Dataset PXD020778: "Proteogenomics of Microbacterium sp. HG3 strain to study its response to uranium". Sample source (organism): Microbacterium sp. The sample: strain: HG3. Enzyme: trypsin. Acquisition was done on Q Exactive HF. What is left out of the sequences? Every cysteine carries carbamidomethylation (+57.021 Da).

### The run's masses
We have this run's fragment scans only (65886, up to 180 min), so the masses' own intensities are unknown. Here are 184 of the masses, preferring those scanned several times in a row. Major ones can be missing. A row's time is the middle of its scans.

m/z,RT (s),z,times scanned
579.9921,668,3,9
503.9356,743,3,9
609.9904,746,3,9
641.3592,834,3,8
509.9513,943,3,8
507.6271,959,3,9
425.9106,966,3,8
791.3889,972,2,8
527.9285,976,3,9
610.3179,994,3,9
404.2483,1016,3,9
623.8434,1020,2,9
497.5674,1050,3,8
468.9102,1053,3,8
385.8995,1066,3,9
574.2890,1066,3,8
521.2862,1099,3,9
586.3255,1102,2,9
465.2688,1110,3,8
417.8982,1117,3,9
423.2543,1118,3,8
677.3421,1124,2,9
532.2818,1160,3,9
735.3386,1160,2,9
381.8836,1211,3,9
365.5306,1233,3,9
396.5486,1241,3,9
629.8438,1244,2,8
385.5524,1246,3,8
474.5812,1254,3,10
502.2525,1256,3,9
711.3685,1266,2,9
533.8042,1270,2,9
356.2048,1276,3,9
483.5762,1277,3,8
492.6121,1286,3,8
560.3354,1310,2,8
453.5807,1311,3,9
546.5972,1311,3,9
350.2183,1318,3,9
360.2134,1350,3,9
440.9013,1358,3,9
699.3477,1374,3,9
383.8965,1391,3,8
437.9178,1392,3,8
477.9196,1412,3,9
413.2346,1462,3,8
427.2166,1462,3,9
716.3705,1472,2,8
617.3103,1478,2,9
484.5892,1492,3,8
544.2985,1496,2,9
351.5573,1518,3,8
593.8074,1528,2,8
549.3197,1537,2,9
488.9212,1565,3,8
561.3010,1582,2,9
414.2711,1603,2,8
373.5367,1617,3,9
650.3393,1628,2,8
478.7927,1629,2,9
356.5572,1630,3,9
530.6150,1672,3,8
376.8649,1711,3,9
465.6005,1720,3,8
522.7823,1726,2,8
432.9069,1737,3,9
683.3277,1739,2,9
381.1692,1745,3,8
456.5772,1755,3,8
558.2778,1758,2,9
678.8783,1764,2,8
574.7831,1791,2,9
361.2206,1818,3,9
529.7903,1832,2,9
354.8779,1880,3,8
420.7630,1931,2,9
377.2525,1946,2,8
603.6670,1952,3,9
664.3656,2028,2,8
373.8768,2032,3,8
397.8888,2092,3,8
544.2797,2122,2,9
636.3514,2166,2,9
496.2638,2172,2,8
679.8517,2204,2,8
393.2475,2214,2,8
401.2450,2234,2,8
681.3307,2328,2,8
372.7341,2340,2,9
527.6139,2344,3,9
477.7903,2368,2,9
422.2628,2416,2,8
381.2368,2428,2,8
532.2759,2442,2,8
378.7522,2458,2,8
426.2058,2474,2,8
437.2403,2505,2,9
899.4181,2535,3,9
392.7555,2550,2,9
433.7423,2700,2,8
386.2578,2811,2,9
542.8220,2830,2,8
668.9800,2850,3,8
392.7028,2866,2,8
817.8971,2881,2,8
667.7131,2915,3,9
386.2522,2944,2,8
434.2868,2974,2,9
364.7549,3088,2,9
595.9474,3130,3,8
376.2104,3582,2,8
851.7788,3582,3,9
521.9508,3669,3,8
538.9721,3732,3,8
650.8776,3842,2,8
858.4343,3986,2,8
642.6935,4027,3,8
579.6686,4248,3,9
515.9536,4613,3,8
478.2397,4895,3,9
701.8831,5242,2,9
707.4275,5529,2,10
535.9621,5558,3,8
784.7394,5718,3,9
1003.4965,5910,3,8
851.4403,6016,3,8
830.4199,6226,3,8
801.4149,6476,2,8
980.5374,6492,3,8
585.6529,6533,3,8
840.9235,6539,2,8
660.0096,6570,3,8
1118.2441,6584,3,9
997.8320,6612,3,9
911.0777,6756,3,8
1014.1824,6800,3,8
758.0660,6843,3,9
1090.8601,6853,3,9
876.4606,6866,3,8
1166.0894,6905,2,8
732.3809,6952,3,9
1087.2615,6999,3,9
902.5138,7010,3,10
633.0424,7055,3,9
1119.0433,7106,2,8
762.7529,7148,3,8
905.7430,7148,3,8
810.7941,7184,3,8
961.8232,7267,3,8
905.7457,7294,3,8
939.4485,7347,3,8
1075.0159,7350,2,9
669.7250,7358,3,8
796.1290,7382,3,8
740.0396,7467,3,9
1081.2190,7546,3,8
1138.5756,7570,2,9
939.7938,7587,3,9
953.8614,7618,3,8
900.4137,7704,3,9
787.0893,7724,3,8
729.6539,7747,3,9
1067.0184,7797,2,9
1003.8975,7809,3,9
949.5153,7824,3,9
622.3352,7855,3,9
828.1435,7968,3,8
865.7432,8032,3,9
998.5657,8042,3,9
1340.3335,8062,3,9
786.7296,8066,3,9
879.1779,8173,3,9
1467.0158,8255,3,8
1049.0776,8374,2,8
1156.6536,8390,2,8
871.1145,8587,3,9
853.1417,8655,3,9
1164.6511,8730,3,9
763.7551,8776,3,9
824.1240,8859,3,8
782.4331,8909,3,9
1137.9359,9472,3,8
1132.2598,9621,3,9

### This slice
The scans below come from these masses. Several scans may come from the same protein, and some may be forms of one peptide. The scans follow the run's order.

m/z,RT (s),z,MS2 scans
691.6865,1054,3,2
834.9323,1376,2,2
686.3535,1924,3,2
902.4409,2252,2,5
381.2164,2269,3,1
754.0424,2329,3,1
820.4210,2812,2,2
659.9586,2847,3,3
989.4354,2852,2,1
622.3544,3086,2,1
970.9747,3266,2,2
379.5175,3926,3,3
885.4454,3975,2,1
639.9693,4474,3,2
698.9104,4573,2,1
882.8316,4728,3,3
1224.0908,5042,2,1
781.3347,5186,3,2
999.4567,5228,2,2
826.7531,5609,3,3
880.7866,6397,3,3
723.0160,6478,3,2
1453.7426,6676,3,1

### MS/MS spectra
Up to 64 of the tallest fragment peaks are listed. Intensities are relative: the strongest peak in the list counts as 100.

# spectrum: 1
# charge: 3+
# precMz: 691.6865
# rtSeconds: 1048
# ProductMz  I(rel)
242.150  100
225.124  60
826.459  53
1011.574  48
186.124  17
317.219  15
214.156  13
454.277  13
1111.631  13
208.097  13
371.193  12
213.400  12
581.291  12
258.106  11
Fragment assignments: 317.219 y3+; 454.277 y4+; 826.459 y7+; 1011.574 y9+; 242.150 b2+; 371.193 b3+; 225.124 b2-NH3+; 214.156 a2+; 186.124 internal GK; 258.106 internal QE
Likeliest peptide: LQETGDM(+15.99)TAVGKPFQHAVK
Conf.: probable, 90%

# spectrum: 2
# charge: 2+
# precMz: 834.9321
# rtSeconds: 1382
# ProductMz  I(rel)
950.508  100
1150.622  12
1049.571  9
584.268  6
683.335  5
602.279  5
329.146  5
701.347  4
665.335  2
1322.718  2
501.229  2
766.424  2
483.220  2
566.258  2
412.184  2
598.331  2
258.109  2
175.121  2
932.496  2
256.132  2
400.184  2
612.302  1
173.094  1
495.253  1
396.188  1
Fragment assignments: 175.121 y1+; 598.331 y6+; 766.424 y8+; 950.508 y10+; 1049.571 y11+; 1150.622 y12+; 1322.718 y14+; 932.496 y10-H2O+; 258.109 b3-H2O+; 329.146 b4-H2O+; 501.229 b6-H2O+; 602.279 b7-H2O+; 701.347 b8-H2O+; 173.094 internal AT; 256.132 internal SPA
Likeliest peptide: TSSATATVPSPAPASAPR
Conf.: probable, 90%

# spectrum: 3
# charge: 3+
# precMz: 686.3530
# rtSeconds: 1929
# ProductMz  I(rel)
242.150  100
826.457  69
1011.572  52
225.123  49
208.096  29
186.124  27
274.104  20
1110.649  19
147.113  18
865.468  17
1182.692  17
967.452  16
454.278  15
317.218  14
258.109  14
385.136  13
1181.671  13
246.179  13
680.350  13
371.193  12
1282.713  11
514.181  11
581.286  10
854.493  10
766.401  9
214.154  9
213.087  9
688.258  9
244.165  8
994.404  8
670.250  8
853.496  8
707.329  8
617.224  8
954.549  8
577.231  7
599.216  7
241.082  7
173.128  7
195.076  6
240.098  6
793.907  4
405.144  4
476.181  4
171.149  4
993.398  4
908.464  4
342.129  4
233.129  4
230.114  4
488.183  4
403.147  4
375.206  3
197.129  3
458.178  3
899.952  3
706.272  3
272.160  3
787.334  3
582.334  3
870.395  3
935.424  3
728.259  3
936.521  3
Against scan 1, the neutral mass is about 16.00 Da lighter. The peaks in common include that scan's b2+, b3+, y3+, y4+, y7+ and y9+.
Fragment assignments: 147.113 y1+; 246.179 y2+; 317.218 y3+; 454.278 y4+; 582.334 y5+; 826.457 y7+; 954.549 y8+; 1011.572 y9+; 1110.649 y10+; 1181.671 y11+; 1282.713 y12+; 908.464 y17++; 242.150 b2+; 371.193 b3+; 899.952 y17-NH3++; 225.123 b2-NH3+; 214.154 a2+; 680.350 prec-H2O+++; 186.124 internal GK; 230.114 internal QE-CO; 240.098 internal QE-H2O; 258.109 internal QE; 272.160 internal TAV; 274.104 internal TGD; 403.147 internal ETGD; 405.144 internal TGDM; 581.286 internal PFQHA
Likeliest peptide: LQETGDMTAVGKPFQHAVK
Conf.: confident, 99%
Further peaks fit a co-eluting peptide: YMHHYNFPPYSTGETGR/3 at m/z 686.31, with 707.329 y7+; 870.395 y8+; 967.452 y9+; 993.398 b7+

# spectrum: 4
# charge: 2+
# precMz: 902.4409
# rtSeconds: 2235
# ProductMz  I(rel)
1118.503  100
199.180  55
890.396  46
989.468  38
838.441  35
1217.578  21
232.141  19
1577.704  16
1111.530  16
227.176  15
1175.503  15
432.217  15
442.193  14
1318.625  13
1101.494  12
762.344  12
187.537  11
Fragment assignments: 232.141 y2+; 432.217 y4+; 762.344 y7+; 890.396 y8+; 989.468 y9+; 1118.503 y10+; 1217.578 y11+; 1318.625 y12+; 1577.704 y15+; 227.176 b2+; 199.180 a2+
Likeliest peptide: ILDGSTVEVQNTDAEGR
Conf.: confident, 99%

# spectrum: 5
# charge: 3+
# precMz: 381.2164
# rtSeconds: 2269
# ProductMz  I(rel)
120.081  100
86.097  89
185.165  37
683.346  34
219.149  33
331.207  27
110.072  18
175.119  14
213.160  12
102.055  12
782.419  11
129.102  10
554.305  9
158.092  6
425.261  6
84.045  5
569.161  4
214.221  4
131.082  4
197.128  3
Fragment assignments: 175.119 y1+; 425.261 y3+; 554.305 y4+; 683.346 y5+; 782.419 y6+; 158.092 y1-NH3+; 219.149 a2+; 185.165 internal VL-CO; 213.160 internal VL; 84.045 imm(E-H2O); 86.097 imm(L/I); 102.055 imm(E); 110.072 imm(H); 120.081 imm(F)
Likeliest peptide: FVLVEEHIR
Conf.: confident, 99%

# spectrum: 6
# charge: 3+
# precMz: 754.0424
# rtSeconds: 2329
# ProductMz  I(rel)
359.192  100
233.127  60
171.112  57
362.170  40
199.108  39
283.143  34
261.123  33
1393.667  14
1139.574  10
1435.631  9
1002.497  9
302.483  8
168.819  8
Fragment assignments: 359.192 y3+; 1002.497 y9+; 1139.574 y10+; 199.108 b2+; 362.170 b3+; 171.112 a2+; 233.127 internal PY-CO; 261.123 internal PY
Likeliest peptide: TPYFGAEIEIHGHHLAQPDK
Conf.: probable, 90%

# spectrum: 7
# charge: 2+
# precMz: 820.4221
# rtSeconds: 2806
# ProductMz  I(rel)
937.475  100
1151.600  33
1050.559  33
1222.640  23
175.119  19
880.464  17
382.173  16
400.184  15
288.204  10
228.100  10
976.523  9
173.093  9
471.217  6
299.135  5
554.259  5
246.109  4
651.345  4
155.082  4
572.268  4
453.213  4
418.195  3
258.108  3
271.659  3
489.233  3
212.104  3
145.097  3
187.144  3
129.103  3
Fragment assignments: 175.119 y1+; 288.204 y2+; 651.345 y5+; 880.464 y8+; 937.475 y9+; 1050.559 y10+; 1151.600 y11+; 1222.640 y12+; 173.093 b2+; 418.195 b5+; 489.233 b6+; 155.082 b2-H2O+; 299.135 b4-H2O+; 400.184 b5-H2O+; 471.217 b6-H2O+; 572.268 b7-H2O+; 145.097 a2+; 228.100 internal TSG-H2O; 246.109 internal TSG
Likeliest peptide: ATSGTATIGGTAYAELR
Conf.: possible, 50%
Could also be: ATSGTATIGGATYAELR, possible, 50%

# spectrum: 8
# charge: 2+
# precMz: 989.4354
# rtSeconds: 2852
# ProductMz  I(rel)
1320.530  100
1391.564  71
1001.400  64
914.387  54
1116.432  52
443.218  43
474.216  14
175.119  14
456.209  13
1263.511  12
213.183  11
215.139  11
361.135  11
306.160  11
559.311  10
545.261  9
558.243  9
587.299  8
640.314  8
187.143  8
Fragment assignments: 175.119 y1+; 306.160 y2+; 443.218 y3+; 558.243 y4+; 914.387 y8+; 1001.400 y9+; 1116.432 y10+; 1263.511 y11+; 1320.530 y12+; 1391.564 y13+; 215.139 b2+; 474.216 b5+; 587.299 b6+; 456.209 b5-H2O+; 187.143 a2+; 559.311 a6+; 361.135 internal TGSD
Likeliest peptide: LTGSDLAGFDSPGSDDHMR
Conf.: confident, 99%

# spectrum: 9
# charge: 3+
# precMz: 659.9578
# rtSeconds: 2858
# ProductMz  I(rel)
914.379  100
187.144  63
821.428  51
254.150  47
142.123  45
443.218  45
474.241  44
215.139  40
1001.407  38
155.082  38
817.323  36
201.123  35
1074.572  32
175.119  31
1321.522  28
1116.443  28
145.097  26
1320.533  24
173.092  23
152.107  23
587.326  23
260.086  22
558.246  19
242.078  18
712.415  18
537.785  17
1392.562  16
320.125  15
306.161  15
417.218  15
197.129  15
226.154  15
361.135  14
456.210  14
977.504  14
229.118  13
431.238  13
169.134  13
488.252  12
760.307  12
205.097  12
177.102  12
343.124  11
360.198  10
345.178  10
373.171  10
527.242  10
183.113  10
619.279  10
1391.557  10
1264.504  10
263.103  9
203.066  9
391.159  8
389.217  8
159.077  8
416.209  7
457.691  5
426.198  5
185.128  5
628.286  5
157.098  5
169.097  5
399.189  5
Same neutral mass as scan 8, at another charge and at about the same time. Recurring here: scan 8's y2+, y3+, y4+, y8+, y9+, y10+, y12+ and y13+.
Fragment assignments: 175.119 y1+; 306.161 y2+; 443.218 y3+; 558.246 y4+; 760.307 y6+; 817.323 y7+; 914.379 y8+; 457.691 y8++; 1001.407 y9+; 1116.443 y10+; 1320.533 y12+; 1391.557 y13+; 215.139 b2+; 426.198 y3-NH3+; 197.129 b2-H2O+; 254.150 b3-H2O+; 456.210 b5-H2O+; 187.144 a2+; 155.082 internal PG; 159.077 internal TG; 177.102 internal GF-CO; 185.128 internal LA; 201.123 internal DL-CO; 203.066 internal SD; 205.097 internal GF; 229.118 internal DL; 242.078 internal GSD-H2O; 260.086 internal GSD; 263.103 internal FD; 320.125 internal GFD; 361.135 internal TGSD; 373.171 internal GSDL; 389.217 internal LAGF; 391.159 internal AGFD; 1392.562 y13+ 13C
Likeliest peptide: LTGSDLAGFDSPGSDDHMR
Conf.: confident, 99%

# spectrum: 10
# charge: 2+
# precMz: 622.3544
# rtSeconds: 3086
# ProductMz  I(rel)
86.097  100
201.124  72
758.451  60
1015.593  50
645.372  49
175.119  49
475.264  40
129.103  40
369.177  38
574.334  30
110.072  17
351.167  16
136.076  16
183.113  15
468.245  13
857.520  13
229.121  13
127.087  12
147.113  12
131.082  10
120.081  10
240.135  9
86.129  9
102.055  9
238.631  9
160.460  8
Fragment assignments: 175.119 y1+; 475.264 y5+; 574.334 y6+; 645.372 y7+; 758.451 y8+; 857.520 y9+; 1015.593 y11+; 229.121 b2+; 369.177 b4-H2O+; 468.245 b5-H2O+; 102.055 a1+; 201.124 a2+; 86.097 imm(L/I)
Likeliest peptide: EVGTVLAVASAAR
Conf.: confident, 99%

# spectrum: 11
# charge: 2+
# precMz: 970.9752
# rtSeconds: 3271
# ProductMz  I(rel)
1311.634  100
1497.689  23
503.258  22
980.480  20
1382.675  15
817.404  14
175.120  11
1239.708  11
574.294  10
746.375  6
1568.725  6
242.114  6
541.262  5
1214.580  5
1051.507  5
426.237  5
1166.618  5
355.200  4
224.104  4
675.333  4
Fragment assignments: 175.120 y1+; 503.258 y5+; 574.294 y6+; 675.333 y7+; 746.375 y8+; 817.404 y9+; 980.480 y10+; 1051.507 y11+; 1214.580 y12+; 1311.634 y13+; 1382.675 y14+; 1497.689 y15+; 1568.725 y16+; 242.114 b3-H2O+; 355.200 b4-H2O+; 426.237 b5-H2O+; 541.262 b6-H2O+
Likeliest peptide: ATSLADAPYAYAATAPSGSR
Conf.: confident, 99%

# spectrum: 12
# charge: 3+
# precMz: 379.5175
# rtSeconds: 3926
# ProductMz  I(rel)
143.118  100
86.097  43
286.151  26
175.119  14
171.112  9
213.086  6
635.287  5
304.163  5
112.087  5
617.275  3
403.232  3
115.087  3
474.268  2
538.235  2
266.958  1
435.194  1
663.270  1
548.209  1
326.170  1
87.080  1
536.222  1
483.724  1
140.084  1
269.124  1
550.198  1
Fragment assignments: 175.119 y1+; 304.163 y2+; 286.151 b2+; 269.124 b2-NH3+; 86.097 imm(L/I); 112.087 imm(R-NH3)
Likeliest peptide: REDLGDFER
Conf.: probable, 90%

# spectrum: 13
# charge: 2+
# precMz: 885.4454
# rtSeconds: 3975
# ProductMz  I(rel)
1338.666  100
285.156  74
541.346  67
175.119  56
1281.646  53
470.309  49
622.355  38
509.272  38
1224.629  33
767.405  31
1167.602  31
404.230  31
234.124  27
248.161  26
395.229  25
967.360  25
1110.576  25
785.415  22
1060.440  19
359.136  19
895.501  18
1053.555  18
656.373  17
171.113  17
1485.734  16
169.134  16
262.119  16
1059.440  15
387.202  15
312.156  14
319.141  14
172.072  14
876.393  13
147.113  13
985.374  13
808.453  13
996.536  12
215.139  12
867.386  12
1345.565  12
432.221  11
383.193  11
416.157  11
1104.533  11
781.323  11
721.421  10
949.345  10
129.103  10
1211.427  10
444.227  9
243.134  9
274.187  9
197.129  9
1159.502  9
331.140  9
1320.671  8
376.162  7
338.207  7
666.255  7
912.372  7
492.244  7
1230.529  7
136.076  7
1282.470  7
Fragment assignments: 147.113 y1+; 248.161 y2+; 395.229 y3+; 509.272 y4+; 622.355 y5+; 721.421 y6+; 808.453 y7+; 996.536 y9+; 1053.555 y10+; 1110.576 y11+; 1167.602 y12+; 1224.629 y13+; 1281.646 y14+; 1338.666 y15+; 1485.734 y16+; 171.113 b2+; 285.156 b3+; 432.221 b4+; 129.103 y1-H2O+; 492.244 y4-NH3+; 404.230 a4+; 172.072 internal GN; 234.124 internal NF-CO; 262.119 internal NF; 319.141 internal GNF; 376.162 internal GNFG
Likeliest peptide: IGNFGGGGGGTSSVLNFTK
Conf.: confident, 99%

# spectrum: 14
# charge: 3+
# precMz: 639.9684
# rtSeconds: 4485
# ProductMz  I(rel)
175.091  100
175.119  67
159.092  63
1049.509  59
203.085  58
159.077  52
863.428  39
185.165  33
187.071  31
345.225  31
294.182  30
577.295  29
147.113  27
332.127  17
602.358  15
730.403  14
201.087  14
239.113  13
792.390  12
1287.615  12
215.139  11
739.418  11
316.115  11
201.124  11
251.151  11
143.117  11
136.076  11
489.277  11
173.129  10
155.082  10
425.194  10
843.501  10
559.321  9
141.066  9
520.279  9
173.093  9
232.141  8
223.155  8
Fragment assignments: 147.113 y1+; 294.182 y2+; 520.279 y4+; 577.295 y5+; 792.390 y7+; 863.428 y8+; 1049.509 y9+; 1287.615 y11+; 203.085 b2+; 332.127 b3+; 175.091 a2+; 141.066 internal AS-H2O; 155.082 internal GP; 159.077 internal AS; 173.093 internal AE-CO; 201.087 internal AE; 239.113 internal TH; 425.194 internal WTH; 159.092 imm(W)
Likeliest peptide: MAELWTHWASQGPEFK
Conf.: confident, 99%

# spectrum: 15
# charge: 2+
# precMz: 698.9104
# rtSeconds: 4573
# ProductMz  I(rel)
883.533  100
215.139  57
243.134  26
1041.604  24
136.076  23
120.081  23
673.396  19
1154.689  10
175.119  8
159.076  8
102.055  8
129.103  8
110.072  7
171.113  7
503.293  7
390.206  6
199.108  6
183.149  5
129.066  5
Fragment assignments: 175.119 y1+; 390.206 y4+; 503.293 y5+; 673.396 y7+; 883.533 y9+; 1041.604 y11+; 1154.689 y12+; 243.134 b2+; 102.055 a1+; 215.139 a2+; 129.066 internal GA; 159.076 internal GT; 171.113 internal LG; 199.108 internal TP
Likeliest peptide: EILGTPIAVIGASR
Conf.: confident, 99%

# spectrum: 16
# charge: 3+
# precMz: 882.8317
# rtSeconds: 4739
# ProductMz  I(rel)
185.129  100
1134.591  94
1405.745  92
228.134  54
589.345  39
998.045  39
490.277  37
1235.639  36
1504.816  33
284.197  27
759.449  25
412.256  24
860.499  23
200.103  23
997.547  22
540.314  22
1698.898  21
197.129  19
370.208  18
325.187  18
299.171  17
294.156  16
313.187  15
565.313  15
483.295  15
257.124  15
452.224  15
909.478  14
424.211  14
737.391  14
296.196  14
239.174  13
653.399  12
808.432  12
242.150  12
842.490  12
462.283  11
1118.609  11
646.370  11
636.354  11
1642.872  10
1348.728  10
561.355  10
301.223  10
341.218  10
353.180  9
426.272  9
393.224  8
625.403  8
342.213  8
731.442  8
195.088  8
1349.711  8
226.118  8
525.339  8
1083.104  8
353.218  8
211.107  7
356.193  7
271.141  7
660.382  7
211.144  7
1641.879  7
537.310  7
Fragment assignments: 452.224 y4+; 565.313 y5+; 636.354 y6+; 737.391 y7+; 808.432 y8+; 909.478 y9+; 1134.591 y11+; 1235.639 y12+; 1348.728 y13+; 1405.745 y14+; 1504.816 y15+; 1641.879 y16+; 1698.898 y17+; 997.547 y20++; 185.129 b2+; 284.197 b3+; 412.256 b4+; 483.295 b5+; 540.314 b6+; 653.399 b7+; 860.499 b18-H2O++; 625.403 a7+; 195.088 internal GH; 197.129 internal PV; 200.103 internal QA; 211.144 internal IP; 226.118 internal PQ; 228.134 internal VQ; 242.150 internal AGI; 257.124 internal QAG; 294.156 internal VGH; 296.196 internal PVV; 299.171 internal VQA; 341.218 internal LVQ; 353.218 internal PVVG; 356.193 internal VQAG; 370.208 internal QAGI; 393.224 internal VVGH; 490.277 internal PVVGH; 589.345 internal PVVGHV; 998.045 y20++ 13C; 1642.872 y16+ 13C
Likeliest peptide: ALVQAGIPVVGHVGLTPQTATALGGYR
Conf.: confident, 99%

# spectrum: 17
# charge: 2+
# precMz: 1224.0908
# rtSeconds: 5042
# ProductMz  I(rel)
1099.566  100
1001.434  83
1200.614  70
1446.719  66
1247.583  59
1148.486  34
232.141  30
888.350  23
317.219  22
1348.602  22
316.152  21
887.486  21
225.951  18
Fragment assignments: 317.219 y3+; 887.486 y8+; 1099.566 y10+; 1200.614 y11+; 888.350 b8+; 1001.434 b9+; 1247.583 b11+
Likeliest peptide: GFTQDDSHLFVTPDQLEAEVAK
Conf.: probable, 90%

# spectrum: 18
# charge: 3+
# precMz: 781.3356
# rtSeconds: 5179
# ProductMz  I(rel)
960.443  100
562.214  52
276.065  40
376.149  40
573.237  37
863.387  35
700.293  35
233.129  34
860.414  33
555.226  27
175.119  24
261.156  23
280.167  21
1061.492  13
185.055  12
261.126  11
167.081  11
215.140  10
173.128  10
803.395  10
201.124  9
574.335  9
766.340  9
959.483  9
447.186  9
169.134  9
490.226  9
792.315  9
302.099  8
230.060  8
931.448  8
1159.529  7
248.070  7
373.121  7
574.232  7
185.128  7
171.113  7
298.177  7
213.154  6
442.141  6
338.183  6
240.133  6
Fragment assignments: 261.156 y2+; 490.226 y5+; 766.340 y7+; 863.387 y8+; 960.443 y9+; 1061.492 y10+; 276.065 b2+; 373.121 b3+; 573.237 b5+; 442.141 b4-H2O+; 555.226 b5-H2O+; 248.070 a2+; 173.128 internal SL-CO; 201.124 internal SL; 233.129 internal PY-CO; 261.126 internal PY; 280.167 internal PSL-H2O; 298.177 internal PSL; 302.099 internal DAD; 376.149 internal PYD; 447.186 internal PYDA; 562.214 internal PYDAD
Likeliest peptide: CDPSLPYDADFTPPFEGGDNK
Conf.: probable, 90%

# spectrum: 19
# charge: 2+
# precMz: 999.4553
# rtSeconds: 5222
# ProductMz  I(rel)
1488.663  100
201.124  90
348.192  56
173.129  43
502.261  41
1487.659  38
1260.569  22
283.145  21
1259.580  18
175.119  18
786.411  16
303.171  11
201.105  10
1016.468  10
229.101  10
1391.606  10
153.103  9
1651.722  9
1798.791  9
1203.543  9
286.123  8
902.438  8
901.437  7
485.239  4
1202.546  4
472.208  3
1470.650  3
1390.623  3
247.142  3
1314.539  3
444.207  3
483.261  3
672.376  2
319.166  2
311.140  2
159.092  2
Fragment assignments: 175.119 y1+; 502.261 y4+; 672.376 y6+; 786.411 y7+; 901.437 y8+; 1016.468 y9+; 1202.546 y10+; 1259.580 y11+; 1390.623 y12+; 1487.659 y13+; 201.124 b2+; 348.192 b3+; 485.239 y4-NH3+; 1470.650 y13-NH3+; 173.129 a2+; 201.105 internal PM-CO; 229.101 internal PM; 247.142 internal VF; 283.145 internal FY-CO; 286.123 internal PMG; 311.140 internal FY; 159.092 imm(W); 902.438 y8+ 13C
Likeliest peptide: TVFYPMGWDDNGLPTER
Conf.: confident, 99%

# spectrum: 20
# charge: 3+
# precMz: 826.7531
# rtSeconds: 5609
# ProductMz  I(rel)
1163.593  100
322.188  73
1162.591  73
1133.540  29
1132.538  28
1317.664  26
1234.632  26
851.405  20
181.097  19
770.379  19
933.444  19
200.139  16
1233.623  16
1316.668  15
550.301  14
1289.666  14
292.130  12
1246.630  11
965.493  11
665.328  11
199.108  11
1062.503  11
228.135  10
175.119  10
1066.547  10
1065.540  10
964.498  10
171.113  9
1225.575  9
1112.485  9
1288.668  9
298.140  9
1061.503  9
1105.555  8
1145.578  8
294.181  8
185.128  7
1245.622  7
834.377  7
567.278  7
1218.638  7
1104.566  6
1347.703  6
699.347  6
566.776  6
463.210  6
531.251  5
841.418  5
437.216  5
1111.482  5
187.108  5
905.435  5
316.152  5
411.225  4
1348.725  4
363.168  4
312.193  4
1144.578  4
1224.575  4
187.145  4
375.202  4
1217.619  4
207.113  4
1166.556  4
Fragment assignments: 175.119 y1+; 322.188 y2+; 437.216 y3+; 550.301 y4+; 665.328 y5+; 851.405 y6+; 964.498 y7+; 1065.540 y8+; 1162.591 y9+; 1233.623 y10+; 228.135 b2+; 699.347 b6+; 770.379 b7+; 933.444 b8+; 1061.503 b9+; 531.251 b9++; 1132.538 b10+; 566.776 b10++; 1245.622 b11+; 1316.668 b12+; 834.377 y6-NH3+; 1144.578 y9-H2O+; 1145.578 y9-NH3+; 200.139 a2+; 1288.668 a12+; 171.113 internal PT-CO; 181.097 internal PT-H2O; 185.128 internal AL; 199.108 internal PT; 292.130 internal YQ; 294.181 internal PTL-H2O; 312.193 internal PTL; 363.168 internal AYQ; 567.278 b10++ 13C; 965.493 y7+ 13C; 1062.503 b9+ 13C; 1066.547 y8+ 13C; 1133.540 b10+ 13C; 1163.593 y9+ 13C; 1289.666 a12+ 13C
Likeliest peptide: NIERGEAYQALAPTLWDIDFR
Conf.: confident, 99%

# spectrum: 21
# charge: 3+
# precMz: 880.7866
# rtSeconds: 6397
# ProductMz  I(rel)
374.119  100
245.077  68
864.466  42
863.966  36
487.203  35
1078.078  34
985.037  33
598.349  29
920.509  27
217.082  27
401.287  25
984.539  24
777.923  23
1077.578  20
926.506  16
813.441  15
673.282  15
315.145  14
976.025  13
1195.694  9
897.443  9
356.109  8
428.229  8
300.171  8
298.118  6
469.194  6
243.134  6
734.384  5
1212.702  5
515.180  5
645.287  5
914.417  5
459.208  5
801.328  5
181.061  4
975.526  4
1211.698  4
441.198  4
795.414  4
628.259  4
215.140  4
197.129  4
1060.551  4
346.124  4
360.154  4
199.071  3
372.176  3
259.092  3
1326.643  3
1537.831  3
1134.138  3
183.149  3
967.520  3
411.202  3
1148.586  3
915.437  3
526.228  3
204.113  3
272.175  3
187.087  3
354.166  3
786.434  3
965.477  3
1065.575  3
Fragment assignments: 401.287 y3+; 926.506 y8+; 1195.694 y10+; 598.349 y10++; 777.923 y13++; 813.441 y14++; 863.966 y15++; 920.509 y16++; 984.539 y17++; 1077.578 y18++; 245.077 b2+; 374.119 b3+; 487.203 b4+; 673.282 b5+; 914.417 b7+; 1065.575 y9-NH3+; 975.526 y17-H2O++; 976.025 y17-NH3++; 356.109 b3-H2O+; 469.194 b4-H2O+; 897.443 b15-H2O++; 217.082 a2+; 346.124 a3+; 459.208 a4+; 645.287 a5+; 197.129 internal LT-H2O; 215.140 internal LT; 243.134 internal EL; 259.092 internal EE; 272.175 internal LW-CO; 300.171 internal LW; 315.145 internal WQ; 354.166 internal EEL-H2O; 360.154 internal PFD; 372.176 internal EEL; 411.202 internal PQGQ; 428.229 internal LWQ; 526.228 internal PQGQD; 864.466 y15++ 13C; 985.037 y17++ 13C; 1078.078 y18++ 13C
Likeliest peptide: DEELWQLTAPFDLRPQGQDIIR
Conf.: confident, 99%

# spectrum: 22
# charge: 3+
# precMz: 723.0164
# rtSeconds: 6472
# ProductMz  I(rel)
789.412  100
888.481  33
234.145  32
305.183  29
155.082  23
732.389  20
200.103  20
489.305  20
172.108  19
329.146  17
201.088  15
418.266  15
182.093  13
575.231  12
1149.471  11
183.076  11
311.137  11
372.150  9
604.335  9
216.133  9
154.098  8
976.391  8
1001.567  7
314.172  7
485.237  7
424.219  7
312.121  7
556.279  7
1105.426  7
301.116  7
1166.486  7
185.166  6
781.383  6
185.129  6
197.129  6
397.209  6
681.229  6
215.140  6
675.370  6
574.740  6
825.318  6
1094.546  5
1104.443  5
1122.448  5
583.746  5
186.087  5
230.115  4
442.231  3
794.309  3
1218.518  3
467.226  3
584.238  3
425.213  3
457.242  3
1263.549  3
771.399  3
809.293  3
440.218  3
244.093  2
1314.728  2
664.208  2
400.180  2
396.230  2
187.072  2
Fragment assignments: no assignments
Likeliest peptide: no peptide assigned

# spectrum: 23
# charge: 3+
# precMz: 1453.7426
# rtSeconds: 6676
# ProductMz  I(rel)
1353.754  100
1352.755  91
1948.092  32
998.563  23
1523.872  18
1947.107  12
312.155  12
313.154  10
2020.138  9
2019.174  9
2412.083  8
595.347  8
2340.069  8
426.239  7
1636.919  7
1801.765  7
Fragment assignments: no assignments
Likeliest peptide: not identified

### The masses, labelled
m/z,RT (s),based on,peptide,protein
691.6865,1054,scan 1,LQETGDM(+15.99)TAVGKPFQHAVK,valS
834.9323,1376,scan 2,TSSATATVPSPAPASAPR,-
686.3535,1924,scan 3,LQETGDMTAVGKPFQHAVK,valS
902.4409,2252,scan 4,ILDGSTVEVQNTDAEGR,-
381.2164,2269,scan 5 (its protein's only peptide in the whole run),FVLVEEHIR,Winged helix DNA-binding domain-containing protein (A0AAD3ZZQ0) (rests on one peptide)
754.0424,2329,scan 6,TPYFGAEIEIHGHHLAQPDK,valS
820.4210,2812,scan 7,ATSGTATIGGTAYAELR (uncertain),-
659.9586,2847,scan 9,LTGSDLAGFDSPGSDDHMR,Siderophore-interacting protein (A0AAJ6ARZ1)
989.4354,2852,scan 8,LTGSDLAGFDSPGSDDHMR,Siderophore-interacting protein (A0AAJ6ARZ1)
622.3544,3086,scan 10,EVGTVLAVASAAR,-
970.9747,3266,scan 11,ATSLADAPYAYAATAPSGSR,-
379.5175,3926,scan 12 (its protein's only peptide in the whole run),REDLGDFER,CN hydrolase domain-containing protein (A0A4Y3QP46) (rests on one peptide)
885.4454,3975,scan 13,IGNFGGGGGGTSSVLNFTK,-
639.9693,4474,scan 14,MAELWTHWASQGPEFK,-
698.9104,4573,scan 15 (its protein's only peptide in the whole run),EILGTPIAVIGASR,Hydroxyacid dehydrogenase (A0AAJ6ANL4) (rests on one peptide)
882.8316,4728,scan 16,ALVQAGIPVVGHVGLTPQTATALGGYR,-
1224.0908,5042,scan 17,GFTQDDSHLFVTPDQLEAEVAK,-
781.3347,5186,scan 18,CDPSLPYDADFTPPFEGGDNK,valS
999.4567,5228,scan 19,TVFYPMGWDDNGLPTER,valS
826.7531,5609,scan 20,NIERGEAYQALAPTLWDIDFR,valS
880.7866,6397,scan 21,DEELWQLTAPFDLRPQGQDIIR,valS
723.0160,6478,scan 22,no label,-
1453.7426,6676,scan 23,no label,-

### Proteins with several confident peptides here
- Scans 1, 3, 6, 18, 19, 20 and 21: 6 peptides of Valine--tRNA ligase (valS, A0A4Y4B7A4, Microbacterium maritypicum). These scans cover residues 87-103, 113-133, 198-218, 283-302, 381-399 and 546-567 of its 871 residues.